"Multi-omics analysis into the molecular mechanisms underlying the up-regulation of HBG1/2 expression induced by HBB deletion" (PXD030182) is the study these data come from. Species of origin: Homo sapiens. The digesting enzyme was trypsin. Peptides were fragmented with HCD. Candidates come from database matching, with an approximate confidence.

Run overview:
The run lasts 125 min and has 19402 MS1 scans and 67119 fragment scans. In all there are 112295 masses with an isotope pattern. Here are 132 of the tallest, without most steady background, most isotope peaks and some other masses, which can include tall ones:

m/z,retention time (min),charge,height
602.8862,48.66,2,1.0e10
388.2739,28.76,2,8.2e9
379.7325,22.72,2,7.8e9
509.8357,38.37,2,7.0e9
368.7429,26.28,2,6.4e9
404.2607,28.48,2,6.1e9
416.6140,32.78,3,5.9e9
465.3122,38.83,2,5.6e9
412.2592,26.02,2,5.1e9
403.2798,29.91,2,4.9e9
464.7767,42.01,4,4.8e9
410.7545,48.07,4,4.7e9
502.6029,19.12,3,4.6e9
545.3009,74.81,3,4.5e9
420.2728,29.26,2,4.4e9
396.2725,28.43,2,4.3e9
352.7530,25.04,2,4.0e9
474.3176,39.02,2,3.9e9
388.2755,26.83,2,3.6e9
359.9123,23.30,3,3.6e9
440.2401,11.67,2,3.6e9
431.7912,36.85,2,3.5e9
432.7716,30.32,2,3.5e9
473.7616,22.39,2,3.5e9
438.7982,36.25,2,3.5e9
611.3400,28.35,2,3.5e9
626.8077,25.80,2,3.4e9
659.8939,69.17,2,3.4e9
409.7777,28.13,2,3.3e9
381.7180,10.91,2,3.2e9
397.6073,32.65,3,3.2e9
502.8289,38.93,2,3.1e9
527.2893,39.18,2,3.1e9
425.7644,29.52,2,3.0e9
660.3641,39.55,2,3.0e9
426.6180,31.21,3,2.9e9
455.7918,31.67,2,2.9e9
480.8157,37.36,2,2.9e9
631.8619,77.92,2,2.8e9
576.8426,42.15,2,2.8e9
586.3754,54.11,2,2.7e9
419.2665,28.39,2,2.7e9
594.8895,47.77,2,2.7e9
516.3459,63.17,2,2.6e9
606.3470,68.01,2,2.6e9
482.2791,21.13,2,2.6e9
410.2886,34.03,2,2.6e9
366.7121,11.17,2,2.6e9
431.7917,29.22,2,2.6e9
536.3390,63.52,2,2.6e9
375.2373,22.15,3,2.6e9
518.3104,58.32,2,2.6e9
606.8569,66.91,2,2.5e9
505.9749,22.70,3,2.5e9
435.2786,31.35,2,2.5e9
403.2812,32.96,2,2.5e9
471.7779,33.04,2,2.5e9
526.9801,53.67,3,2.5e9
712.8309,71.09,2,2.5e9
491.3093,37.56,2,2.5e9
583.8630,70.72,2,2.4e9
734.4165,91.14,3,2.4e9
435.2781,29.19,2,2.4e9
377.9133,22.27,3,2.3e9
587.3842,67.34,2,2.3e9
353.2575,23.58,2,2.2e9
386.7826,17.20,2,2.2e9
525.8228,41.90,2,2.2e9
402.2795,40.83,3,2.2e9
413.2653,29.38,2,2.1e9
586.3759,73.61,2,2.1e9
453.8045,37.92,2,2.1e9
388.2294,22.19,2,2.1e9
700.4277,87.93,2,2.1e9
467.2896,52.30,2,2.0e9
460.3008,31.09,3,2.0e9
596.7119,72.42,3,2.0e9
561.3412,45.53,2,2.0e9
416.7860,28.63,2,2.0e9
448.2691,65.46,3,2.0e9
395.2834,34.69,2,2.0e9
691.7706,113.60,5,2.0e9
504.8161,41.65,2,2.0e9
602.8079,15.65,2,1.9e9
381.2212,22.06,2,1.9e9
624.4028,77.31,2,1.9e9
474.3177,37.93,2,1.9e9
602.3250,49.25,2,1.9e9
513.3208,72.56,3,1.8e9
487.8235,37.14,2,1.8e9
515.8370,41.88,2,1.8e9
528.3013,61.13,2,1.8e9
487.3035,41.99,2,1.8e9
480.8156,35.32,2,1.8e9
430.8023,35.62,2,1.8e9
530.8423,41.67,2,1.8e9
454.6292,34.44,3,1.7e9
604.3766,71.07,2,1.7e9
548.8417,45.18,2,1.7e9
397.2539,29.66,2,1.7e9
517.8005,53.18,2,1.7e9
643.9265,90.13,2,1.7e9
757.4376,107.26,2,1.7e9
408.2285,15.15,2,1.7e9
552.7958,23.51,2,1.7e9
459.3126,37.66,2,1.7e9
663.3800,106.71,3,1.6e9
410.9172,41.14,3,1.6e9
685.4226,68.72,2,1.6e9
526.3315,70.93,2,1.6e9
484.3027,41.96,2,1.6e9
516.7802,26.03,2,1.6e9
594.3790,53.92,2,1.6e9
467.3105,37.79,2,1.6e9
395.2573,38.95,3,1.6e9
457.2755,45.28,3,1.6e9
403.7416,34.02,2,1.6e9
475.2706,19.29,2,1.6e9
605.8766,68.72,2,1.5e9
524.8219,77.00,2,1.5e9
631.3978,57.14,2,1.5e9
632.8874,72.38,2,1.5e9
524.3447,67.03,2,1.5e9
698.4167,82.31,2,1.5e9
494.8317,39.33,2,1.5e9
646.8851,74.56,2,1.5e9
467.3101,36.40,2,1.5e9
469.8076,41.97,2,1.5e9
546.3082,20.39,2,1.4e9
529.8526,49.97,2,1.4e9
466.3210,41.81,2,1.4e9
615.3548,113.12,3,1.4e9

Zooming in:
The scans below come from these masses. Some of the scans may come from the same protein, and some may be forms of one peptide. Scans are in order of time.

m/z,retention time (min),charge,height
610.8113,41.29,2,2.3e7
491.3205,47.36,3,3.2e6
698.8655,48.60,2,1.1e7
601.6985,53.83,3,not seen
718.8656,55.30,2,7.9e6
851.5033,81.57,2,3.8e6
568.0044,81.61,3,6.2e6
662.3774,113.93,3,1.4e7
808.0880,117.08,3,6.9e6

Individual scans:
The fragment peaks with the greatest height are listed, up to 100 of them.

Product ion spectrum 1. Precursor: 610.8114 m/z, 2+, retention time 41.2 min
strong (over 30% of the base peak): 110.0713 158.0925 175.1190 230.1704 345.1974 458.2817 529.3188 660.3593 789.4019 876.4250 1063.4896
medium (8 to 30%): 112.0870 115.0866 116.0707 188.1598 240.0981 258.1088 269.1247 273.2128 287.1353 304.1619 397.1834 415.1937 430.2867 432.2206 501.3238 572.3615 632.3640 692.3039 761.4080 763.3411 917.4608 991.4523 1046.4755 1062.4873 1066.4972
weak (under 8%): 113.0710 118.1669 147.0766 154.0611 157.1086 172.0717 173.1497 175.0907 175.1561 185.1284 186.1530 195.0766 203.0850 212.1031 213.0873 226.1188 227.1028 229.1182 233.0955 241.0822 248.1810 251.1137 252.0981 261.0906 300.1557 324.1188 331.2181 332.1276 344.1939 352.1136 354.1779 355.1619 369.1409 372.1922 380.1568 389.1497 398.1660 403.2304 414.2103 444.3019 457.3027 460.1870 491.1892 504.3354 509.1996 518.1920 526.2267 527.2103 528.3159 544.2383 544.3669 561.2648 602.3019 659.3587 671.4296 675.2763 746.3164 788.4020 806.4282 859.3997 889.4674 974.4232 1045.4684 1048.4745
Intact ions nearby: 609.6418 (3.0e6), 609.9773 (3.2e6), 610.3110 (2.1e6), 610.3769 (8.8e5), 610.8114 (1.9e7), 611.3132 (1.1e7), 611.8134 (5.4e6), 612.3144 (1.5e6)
Marked peaks: 112.0870 imm(R-NH3), 157.1086 y(1)-H2O, 158.0925 y(1)-NH3, 175.0907 internal AM-CO, 175.1190 y(1), 185.1284 internal IA, 203.0850 internal AM, 230.1704 tag ion, 233.0955 internal ME-CO, 240.0981 internal EQ-H2O, 258.1088 internal EQ, 261.0906 internal ME, 287.1353 y(2)-NH3, 304.1619 y(2), 332.1276 internal AME, 345.1974 b(1), 389.1497 internal MEQ, 414.2103 y(3)-H2O, 415.1937 y(3)-NH3, 430.2867 a(2), 432.2206 y(3), 458.2817 b(2), 460.1870 internal AMEQ, 501.3238 a(3), 518.1920 internal MEQE, 529.3188 b(3), 544.2383 y(4)-NH3, 561.2648 y(4), 602.3019 precursor-NH3++, 632.3640 a(4), 660.3593 b(4), 675.2763 y(5)-NH3, 692.3039 y(5), 746.3164 y(6)-NH3, 761.4080 a(5), 763.3411 y(6), 789.4019 b(5), 859.3997 y(7)-NH3, 876.4250 y(7), 889.4674 a(6), 917.4608 b(6)
Ranking:
1) (+229.16)-DIAMEQER	almost certain

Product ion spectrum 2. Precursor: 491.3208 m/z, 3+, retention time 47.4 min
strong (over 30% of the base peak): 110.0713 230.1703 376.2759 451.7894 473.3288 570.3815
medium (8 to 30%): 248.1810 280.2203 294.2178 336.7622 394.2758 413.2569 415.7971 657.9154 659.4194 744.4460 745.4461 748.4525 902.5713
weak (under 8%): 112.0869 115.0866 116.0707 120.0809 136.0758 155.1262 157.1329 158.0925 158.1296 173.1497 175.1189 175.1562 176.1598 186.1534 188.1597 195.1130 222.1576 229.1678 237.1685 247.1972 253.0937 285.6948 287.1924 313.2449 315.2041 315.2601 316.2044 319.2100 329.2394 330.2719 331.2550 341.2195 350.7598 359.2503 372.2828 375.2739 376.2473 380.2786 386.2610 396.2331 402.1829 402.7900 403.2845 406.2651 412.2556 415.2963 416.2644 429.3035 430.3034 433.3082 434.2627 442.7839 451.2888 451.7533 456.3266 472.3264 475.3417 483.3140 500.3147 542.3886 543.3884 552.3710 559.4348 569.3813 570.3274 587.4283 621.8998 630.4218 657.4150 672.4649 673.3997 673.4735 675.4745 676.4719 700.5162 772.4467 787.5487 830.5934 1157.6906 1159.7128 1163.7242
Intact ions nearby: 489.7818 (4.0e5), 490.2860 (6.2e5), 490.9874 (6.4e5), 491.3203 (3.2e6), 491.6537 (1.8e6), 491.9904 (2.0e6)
Marked peaks: 195.1130 internal PP, 230.1703 tag ion, 237.1685 y(2)++, 285.6948 y(3)++, 294.2178 b(1)++, 350.7598 b(2)++, 359.2503 y(1)-NH3, 376.2759 y(1), 394.2758 b(3)++, 434.2627 y(6)-H2O++, 442.7839 b(4)-H2O++, 451.7894 b(4)++, 473.3288 y(2), 500.3147 b(5)++, 552.3710 y(3)-H2O, 559.4348 a(1), 570.3815 y(3), 587.4283 b(1), 700.5162 b(2), 772.4467 y(5), 787.5487 b(3), 902.5713 b(4)
Ranking:
1) (+229.16)-K(+229.16)LSDPPK(+229.16)	almost certain

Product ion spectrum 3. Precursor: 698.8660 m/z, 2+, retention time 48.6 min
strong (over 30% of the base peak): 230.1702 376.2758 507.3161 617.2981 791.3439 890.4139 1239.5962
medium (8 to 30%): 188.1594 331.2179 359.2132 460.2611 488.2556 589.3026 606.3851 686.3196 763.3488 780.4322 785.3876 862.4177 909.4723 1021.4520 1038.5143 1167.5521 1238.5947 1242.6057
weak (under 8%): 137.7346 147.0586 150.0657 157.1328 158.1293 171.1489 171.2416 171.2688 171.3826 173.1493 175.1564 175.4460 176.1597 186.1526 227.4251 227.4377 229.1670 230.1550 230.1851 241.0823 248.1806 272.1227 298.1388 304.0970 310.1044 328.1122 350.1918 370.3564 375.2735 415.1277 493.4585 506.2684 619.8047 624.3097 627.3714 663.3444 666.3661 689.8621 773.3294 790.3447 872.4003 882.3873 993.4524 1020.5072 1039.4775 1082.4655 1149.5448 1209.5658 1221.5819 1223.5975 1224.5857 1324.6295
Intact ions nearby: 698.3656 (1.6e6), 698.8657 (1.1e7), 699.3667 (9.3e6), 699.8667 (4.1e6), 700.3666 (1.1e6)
Marked peaks: 230.1702 tag ion, 304.0970 internal EC[+71.0371], 331.2179 a(1), 359.2132 b(1), 376.2758 y(1), 460.2611 a(2), 488.2556 b(2), 507.3161 y(2), 589.3026 a(3), 606.3851 y(3), 617.2981 b(3), 689.8621 precursor-H2O++, 763.3488 a(4), 773.3294 b(4)-H2O, 780.4322 y(4), 791.3439 b(4), 862.4177 a(5), 872.4003 b(5)-H2O, 890.4139 b(5), 909.4723 y(5), 993.4524 a(6), 1020.5072 y(6)-H2O, 1021.4520 b(6), 1038.5143 y(6)
Ranking:
1) [+229.1629]-EEEC[+71.0371]VMK[+229.1629]	highly likely

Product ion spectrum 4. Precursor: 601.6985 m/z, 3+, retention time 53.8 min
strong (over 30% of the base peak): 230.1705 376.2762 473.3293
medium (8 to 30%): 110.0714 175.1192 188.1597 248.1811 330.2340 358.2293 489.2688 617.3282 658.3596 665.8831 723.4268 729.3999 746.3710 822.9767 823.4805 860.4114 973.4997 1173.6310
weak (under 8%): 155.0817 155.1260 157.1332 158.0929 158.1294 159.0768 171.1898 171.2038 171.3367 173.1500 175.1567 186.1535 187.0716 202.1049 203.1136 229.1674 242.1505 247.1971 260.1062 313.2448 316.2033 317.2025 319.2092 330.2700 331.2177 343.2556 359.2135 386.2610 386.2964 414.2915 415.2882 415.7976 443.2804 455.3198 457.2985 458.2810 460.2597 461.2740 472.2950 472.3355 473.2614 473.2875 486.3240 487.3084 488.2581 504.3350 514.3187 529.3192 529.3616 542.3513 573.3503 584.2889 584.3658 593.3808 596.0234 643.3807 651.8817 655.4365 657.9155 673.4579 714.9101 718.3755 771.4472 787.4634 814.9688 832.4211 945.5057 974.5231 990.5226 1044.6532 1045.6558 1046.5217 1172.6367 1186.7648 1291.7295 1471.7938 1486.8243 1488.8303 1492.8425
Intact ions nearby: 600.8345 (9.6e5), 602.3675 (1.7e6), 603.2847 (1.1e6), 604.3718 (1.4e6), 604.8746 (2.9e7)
Marked peaks: 230.1705 tag ion, 330.2340 a(1), 358.2293 b(1), 376.2762 y(1), 415.7976 y(3)++, 455.3198 y(2)-H2O, 461.2740 a(2), 472.3355 y(4)++, 473.3293 y(2), 489.2688 b(2), 529.3616 y(5)++, 596.0234 precursor-NH3+++, 617.3282 b(3), 657.9155 y(7)++, 665.8831 b(7)++, 718.3755 a(4), 723.4268 y(8)++, 746.3710 b(4), 832.4211 a(5), 860.4114 b(5), 945.5057 a(6), 973.4997 b(6), 1186.7648 y(6)
Ranking:
1) (+229.16)-QMQENLK(+229.16)PK(+229.16)	almost certain

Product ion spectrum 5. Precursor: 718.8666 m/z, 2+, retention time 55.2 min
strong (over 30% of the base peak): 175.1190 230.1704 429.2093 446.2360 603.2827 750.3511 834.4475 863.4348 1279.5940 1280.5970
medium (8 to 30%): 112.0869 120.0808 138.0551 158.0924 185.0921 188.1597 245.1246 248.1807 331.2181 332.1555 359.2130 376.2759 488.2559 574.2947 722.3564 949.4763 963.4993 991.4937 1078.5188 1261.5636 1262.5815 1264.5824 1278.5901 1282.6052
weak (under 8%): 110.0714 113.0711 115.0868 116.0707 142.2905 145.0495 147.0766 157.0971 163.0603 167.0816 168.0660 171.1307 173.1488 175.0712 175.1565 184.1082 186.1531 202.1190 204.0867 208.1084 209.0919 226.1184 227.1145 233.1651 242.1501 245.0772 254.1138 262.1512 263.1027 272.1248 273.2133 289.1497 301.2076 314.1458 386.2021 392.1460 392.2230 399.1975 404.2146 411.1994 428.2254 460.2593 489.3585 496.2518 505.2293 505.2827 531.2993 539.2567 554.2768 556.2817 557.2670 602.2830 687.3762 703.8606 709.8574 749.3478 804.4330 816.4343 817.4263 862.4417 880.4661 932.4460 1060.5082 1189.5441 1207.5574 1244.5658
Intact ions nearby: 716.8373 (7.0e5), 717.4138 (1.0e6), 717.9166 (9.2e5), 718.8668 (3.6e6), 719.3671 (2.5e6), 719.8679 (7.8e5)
Marked peaks: 112.0869 imm(R-NH3), 120.0808 imm(F), 147.0766 internal SS-CO, 157.0971 internal PS-CO, 158.0924 y(1)-NH3, 167.0816 internal PS-H2O, 175.0712 internal SS, 175.1190 y(1), 185.0921 internal PS, 226.1184 internal QP, 230.1704 tag ion, 242.1501 internal IQ, 245.0772 internal ED, 245.1246 y(2)-NH3, 254.1138 internal PSS-H2O, 262.1512 y(2), 263.1027 internal DF, 272.1248 internal PSS, 331.2181 a(1), 332.1555 y(3)-NH3, 359.2130 b(1), 392.1460 internal EDF, 428.2254 y(4)-H2O, 429.2093 y(4)-NH3, 446.2360 y(4), 460.2593 a(2), 488.2559 b(2), 505.2293 internal EDFI, 556.2817 y(5)-H2O, 557.2670 y(5)-NH3, 574.2947 y(5), 603.2827 b(3), 687.3762 y(6), 709.8574 precursor-H2O++, 722.3564 a(4), 750.3511 b(4), 816.4343 y(7)-H2O, 817.4263 y(7)-NH3, 834.4475 y(7), 863.4348 b(5), 932.4460 y(8)-NH3, 949.4763 y(8), 963.4993 a(6), 991.4937 b(6), 1060.5082 y(9)-H2O, 1078.5188 y(9)
Ranking:
1) (+229.16)-EEDFIQPSSR	almost certain

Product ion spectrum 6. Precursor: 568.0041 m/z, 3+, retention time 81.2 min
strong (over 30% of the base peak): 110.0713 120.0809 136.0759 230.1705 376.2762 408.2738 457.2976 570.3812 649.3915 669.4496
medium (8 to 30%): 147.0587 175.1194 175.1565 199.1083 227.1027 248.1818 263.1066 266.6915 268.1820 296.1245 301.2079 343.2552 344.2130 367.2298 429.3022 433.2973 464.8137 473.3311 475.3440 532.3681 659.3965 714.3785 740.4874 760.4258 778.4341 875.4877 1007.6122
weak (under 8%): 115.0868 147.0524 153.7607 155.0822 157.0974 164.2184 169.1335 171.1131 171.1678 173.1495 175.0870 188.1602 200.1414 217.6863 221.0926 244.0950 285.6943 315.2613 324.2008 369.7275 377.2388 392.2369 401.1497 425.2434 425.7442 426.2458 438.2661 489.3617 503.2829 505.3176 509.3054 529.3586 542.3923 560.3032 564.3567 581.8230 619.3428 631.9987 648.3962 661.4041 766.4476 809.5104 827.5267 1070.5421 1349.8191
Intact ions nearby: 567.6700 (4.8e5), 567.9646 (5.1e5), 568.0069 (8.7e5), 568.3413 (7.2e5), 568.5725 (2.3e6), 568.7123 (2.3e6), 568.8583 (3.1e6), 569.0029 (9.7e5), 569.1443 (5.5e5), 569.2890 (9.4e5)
Marked peaks: 230.1705 tag ion, 344.2130 b(1), 376.2762 y(1), 401.1497 internal PEC[+71.0371], 429.3022 a(2), 457.2976 b(2), 475.3440 y(2), 542.3923 a(3), 570.3812 b(3), 649.3915 y(3), 669.4496 b(4), 740.4874 b(5), 760.4258 y(4)-H2O, 778.4341 y(4), 809.5104 b(6)-H2O, 827.5267 b(6), 875.4877 y(5)
Ranking:
1) [+229.1629]-NILVASPEC[+71.0371]VK[+229.1629]	highly likely

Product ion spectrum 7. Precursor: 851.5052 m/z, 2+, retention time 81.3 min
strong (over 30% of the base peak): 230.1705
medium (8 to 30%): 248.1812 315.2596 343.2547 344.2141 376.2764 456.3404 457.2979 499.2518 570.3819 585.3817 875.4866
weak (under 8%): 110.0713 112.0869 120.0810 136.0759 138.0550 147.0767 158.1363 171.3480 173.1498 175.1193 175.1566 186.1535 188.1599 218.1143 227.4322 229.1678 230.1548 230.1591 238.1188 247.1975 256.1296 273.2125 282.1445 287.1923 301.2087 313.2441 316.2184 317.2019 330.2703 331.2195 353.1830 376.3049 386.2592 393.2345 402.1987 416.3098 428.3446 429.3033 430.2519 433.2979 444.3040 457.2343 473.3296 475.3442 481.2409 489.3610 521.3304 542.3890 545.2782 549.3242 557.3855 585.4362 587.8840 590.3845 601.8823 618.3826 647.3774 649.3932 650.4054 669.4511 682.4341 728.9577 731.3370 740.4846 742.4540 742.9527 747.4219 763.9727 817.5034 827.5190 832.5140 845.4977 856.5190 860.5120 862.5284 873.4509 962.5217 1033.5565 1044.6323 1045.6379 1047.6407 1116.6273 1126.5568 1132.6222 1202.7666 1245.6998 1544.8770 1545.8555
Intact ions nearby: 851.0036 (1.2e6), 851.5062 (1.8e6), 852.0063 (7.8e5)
The same neutral mass as scan 6, at another charge and at about the same time. Shared peaks include that scan's b(3), b(4), b(5), b(6), y(1), y(2), y(3) and y(5).
Marked peaks: 230.1705 tag ion, 238.1188 internal ASP-H2O, 256.1296 internal ASP, 316.2184 a(1), 344.2141 b(1), 376.2764 y(1), 429.3033 a(2), 457.2979 b(2), 475.3442 y(2), 542.3890 a(3), 570.3819 b(3), 649.3932 y(3), 669.4511 b(4), 740.4846 b(5), 827.5190 b(6), 875.4866 y(5), 962.5217 y(6), 1033.5565 y(7), 1132.6222 y(8), 1245.6998 y(9)
Ranking:
1) [+229.1629]-NILVASPEC[+71.0371]VK[+229.1629]	highly likely

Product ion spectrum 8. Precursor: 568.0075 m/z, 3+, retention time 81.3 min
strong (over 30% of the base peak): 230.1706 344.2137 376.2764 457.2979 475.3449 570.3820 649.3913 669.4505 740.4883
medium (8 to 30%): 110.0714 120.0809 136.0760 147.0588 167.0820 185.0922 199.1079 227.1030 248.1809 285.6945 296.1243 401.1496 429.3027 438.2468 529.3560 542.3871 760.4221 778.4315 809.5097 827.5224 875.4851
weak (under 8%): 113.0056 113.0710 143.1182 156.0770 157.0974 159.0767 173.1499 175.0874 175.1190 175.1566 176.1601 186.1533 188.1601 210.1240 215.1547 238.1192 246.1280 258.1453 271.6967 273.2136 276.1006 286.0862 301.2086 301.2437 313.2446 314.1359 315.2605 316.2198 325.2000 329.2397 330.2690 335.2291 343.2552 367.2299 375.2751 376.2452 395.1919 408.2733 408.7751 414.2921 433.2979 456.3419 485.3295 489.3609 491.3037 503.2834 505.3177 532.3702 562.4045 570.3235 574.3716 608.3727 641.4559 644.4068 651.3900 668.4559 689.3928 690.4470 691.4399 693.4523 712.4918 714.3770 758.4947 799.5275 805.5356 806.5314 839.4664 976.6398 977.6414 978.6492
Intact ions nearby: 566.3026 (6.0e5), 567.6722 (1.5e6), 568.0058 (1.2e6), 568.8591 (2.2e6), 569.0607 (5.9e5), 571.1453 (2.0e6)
The same neutral mass as scan 7, in a different charge state and at about the same time. Recurring here: scan 7's b(3), b(4), b(5), b(6), y(1), y(2), y(3) and y(5).
Marked peaks: 157.0974 internal SP-CO, 159.0767 internal AS, 167.0820 internal SP-H2O, 185.0922 internal SP, 199.1079 internal PE-CO, 227.1030 internal PE, 230.1706 tag ion, 258.1453 internal VAS, 296.1243 internal SPE-H2O, 314.1359 internal SPE, 316.2198 a(1), 325.2000 y(3)++, 344.2137 b(1), 376.2764 y(1), 401.1496 internal PEC[+71.0371], 429.3027 a(2), 438.2468 y(5)++, 457.2979 b(2), 475.3449 y(2), 542.3871 a(3), 570.3820 b(3), 641.4559 a(4), 649.3913 y(3), 669.4505 b(4), 712.4918 a(5), 740.4883 b(5), 760.4221 y(4)-H2O, 778.4315 y(4), 799.5275 a(6), 809.5097 b(6)-H2O, 827.5224 b(6), 875.4851 y(5)
Ranking:
1) [+229.1629]-NILVASPEC[+71.0371]VK[+229.1629]	highly likely

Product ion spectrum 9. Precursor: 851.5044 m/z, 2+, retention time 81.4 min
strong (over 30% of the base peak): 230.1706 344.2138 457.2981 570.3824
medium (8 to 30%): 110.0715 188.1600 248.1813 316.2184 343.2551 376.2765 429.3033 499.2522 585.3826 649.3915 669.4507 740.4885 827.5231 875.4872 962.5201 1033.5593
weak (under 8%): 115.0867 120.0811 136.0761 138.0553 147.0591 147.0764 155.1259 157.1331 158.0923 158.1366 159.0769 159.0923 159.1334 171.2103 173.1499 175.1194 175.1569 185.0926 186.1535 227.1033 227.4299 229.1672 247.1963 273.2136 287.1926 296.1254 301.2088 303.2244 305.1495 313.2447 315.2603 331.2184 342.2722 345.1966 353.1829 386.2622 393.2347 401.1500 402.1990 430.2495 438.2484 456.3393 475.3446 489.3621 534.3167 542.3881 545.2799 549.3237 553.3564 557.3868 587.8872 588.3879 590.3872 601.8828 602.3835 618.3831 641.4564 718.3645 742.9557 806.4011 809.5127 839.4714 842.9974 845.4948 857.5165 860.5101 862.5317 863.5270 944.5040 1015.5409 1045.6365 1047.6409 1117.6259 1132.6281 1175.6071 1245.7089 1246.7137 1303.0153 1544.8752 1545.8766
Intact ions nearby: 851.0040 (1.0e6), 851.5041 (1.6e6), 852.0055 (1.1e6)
The same precursor as scan 7 and at about the same time. The peaks in common include scan 7's y(1), y(2), y(3), y(5), y(6), y(7), y(8) and y(9).
Marked peaks: 159.0769 internal AS, 185.0926 internal SP, 227.1033 internal PE, 230.1706 tag ion, 316.2184 a(1), 344.2138 b(1), 376.2765 y(1), 401.1500 internal PEC[+71.0371], 429.3033 a(2), 438.2484 y(5)++, 457.2981 b(2), 475.3446 y(2), 542.3881 a(3), 553.3564 b(3)-NH3, 570.3824 b(3), 641.4564 a(4), 649.3915 y(3), 669.4507 b(4), 740.4885 b(5), 809.5127 b(6)-H2O, 827.5231 b(6), 842.9974 precursor-NH3++, 875.4872 y(5), 944.5040 y(6)-H2O, 962.5201 y(6), 1015.5409 y(7)-H2O, 1033.5593 y(7), 1132.6281 y(8), 1245.7089 y(9), 1246.7137 y(9) isotope
Ranking:
1) [+229.1629]-NILVASPEC[+71.0371]VK[+229.1629]	highly likely

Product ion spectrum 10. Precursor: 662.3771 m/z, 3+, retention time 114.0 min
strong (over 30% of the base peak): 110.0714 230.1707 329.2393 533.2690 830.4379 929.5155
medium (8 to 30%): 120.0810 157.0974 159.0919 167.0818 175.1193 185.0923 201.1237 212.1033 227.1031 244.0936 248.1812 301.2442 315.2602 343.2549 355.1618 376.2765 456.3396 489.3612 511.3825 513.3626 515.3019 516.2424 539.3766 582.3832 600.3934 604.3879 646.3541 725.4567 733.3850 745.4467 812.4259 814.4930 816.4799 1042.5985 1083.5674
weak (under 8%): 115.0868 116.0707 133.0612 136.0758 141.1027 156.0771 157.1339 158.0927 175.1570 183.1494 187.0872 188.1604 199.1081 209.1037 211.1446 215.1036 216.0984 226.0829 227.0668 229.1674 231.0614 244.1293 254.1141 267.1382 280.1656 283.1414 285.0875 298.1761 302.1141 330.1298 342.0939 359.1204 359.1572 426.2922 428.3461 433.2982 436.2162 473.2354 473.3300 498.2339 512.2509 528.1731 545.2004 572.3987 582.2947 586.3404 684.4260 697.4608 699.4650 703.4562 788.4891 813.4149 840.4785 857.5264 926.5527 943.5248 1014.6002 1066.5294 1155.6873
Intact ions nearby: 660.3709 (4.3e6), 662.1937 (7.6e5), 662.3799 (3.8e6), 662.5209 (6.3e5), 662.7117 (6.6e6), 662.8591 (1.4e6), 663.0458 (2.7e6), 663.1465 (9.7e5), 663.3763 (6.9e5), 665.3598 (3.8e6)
Marked peaks: 157.0974 internal PS-CO, 158.0927 y(1)-NH3, 167.0818 internal PS-H2O, 175.1193 y(1), 183.1494 internal LP-CO, 185.0923 internal PS, 201.1237 internal SL, 211.1446 internal LP, 215.1036 internal VD, 230.1707 tag ion, 231.0614 internal DD, 244.1293 internal GSV, 267.1382 y(5)++, 280.1656 internal LPS-H2O, 298.1761 internal LPS, 315.2602 a(1), 330.1298 internal VDD, 343.2549 b(1), 359.1572 internal GSVD, 428.3461 a(2), 436.2162 y(4), 456.3396 b(2), 513.3626 b(3), 516.2424 y(5)-NH3, 533.2690 y(5), 572.3987 a(4), 582.3832 b(4)-H2O, 600.3934 b(4), 646.3541 y(6), 699.4650 b(5), 733.3850 y(7), 812.4259 y(8)-H2O, 813.4149 y(8)-NH3, 814.4930 b(6), 830.4379 y(8), 929.5155 b(7), 943.5248 y(9), 1014.6002 a(8), 1042.5985 b(8), 1155.6873 b(9)
Ranking:
1) (+229.16)-LIGSVDDLLPSLPSSSR	almost certain
Further peaks fit a co-eluting peptide: (+229.16)-LPTFGAPEQLVDLK(+229.16) [z=3] - 376.2765 y(1), 489.3612 y(2), 604.3879 y(3), 703.4562 y(4), 745.4467 b(5), 816.4799 b(6)

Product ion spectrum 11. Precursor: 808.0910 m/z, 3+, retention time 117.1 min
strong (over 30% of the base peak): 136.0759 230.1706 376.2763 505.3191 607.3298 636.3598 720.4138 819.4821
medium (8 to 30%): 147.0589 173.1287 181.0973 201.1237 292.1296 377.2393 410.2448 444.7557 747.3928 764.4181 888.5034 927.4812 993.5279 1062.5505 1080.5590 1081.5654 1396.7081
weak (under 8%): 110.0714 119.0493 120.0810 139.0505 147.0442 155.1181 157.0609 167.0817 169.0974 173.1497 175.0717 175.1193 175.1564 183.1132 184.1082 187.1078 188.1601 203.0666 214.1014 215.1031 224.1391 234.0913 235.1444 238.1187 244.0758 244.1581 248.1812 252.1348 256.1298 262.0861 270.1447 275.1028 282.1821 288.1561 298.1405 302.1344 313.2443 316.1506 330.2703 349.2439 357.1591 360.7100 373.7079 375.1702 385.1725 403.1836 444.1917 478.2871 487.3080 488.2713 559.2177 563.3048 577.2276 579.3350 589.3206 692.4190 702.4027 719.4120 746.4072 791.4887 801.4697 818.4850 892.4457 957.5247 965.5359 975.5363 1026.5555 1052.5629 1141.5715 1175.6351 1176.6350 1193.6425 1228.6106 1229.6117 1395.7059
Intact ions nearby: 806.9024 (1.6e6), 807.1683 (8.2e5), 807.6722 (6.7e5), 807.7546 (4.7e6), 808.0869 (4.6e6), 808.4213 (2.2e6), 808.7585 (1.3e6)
Marked peaks: 120.0810 imm(F), 136.0759 imm(Y), 173.1287 internal SL-CO, 175.0717 internal SD-CO, 183.1132 internal SL-H2O, 187.1078 internal DV-CO, 201.1237 internal SL, 203.0666 internal SD, 215.1031 internal DV, 230.1706 tag ion, 234.0913 internal C[+71.0371]S-CO, 244.0758 internal C[+71.0371]S-H2O, 244.1581 y(2)-H2O++, 262.0861 internal C[+71.0371]S, 270.1447 internal SLS-H2O, 288.1561 internal SLS, 292.1296 internal YQ, 298.1405 internal LSD-H2O, 302.1344 internal SDV, 316.1506 internal LSD, 349.2439 a(1), 357.1591 internal C[+71.0371]SL-H2O, 373.7079 y(4)-H2O++, 375.1702 internal C[+71.0371]SL, 376.2763 y(1), 377.2393 b(1), 403.1836 internal SLSD, 478.2871 b(2), 487.3080 y(2)-H2O, 505.3191 y(2), 579.3350 a(3), 589.3206 b(3)-H2O, 607.3298 b(3), 636.3598 y(3), 692.4190 a(4), 702.4027 b(4)-H2O, 720.4138 b(4), 746.4072 y(4)-H2O, 747.3928 y(4)-NH3, 764.4181 y(4), 791.4887 a(5), 801.4697 b(5)-H2O, 819.4821 b(5), 927.4812 y(5), 965.5359 a(6), 993.5279 b(6), 1026.5555 y(6), 1052.5629 a(7), 1062.5505 b(7)-H2O, 1080.5590 b(7), 1081.5654 b(7) isotope, 1141.5715 y(7), 1175.6351 b(8)-H2O, 1176.6350 b(8)-H2O isotope, 1193.6425 b(8), 1228.6106 y(8), 1229.6117 y(8) isotope, 1395.7059 b(10), 1396.7081 b(10) isotope
Ranking:
1) [+229.1629]-FTELVC[+71.0371]SLSDVYQMEK[+229.1629] picked at isotope +1	highly likely

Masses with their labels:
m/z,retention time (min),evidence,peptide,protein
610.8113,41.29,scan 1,(+229.16)-DIAMEQER,PTK2B
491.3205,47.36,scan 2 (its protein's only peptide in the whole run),(+229.16)-K(+229.16)LSDPPK(+229.16),SMYD2 (rests on one peptide)
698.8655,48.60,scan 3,[+229.1629]-EEEC[+71.0371]VMK[+229.1629],PTK2B
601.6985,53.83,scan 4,(+229.16)-QMQENLK(+229.16)PK(+229.16),PTK2B
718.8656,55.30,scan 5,(+229.16)-EEDFIQPSSR,PTK2B
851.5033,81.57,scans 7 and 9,[+229.1629]-NILVASPEC[+71.0371]VK[+229.1629],PTK2B
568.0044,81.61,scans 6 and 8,[+229.1629]-NILVASPEC[+71.0371]VK[+229.1629],PTK2B
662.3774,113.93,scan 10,(+229.16)-LIGSVDDLLPSLPSSSR,PTK2B
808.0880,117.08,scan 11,[+229.1629]-FTELVC[+71.0371]SLSDVYQMEK[+229.1629] picked at isotope +1,PTK2B

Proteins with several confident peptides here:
- Scans 1, 3, 4, 5, 6, 7, 8, 9, 10 and 11: 7 peptides of Protein-tyrosine kinase 2-beta (PTK2B, Q14289). These scans cover residues 217-225, 243-249, 554-564, 672-695, 781-790 and 920-936 of its 1009 residues.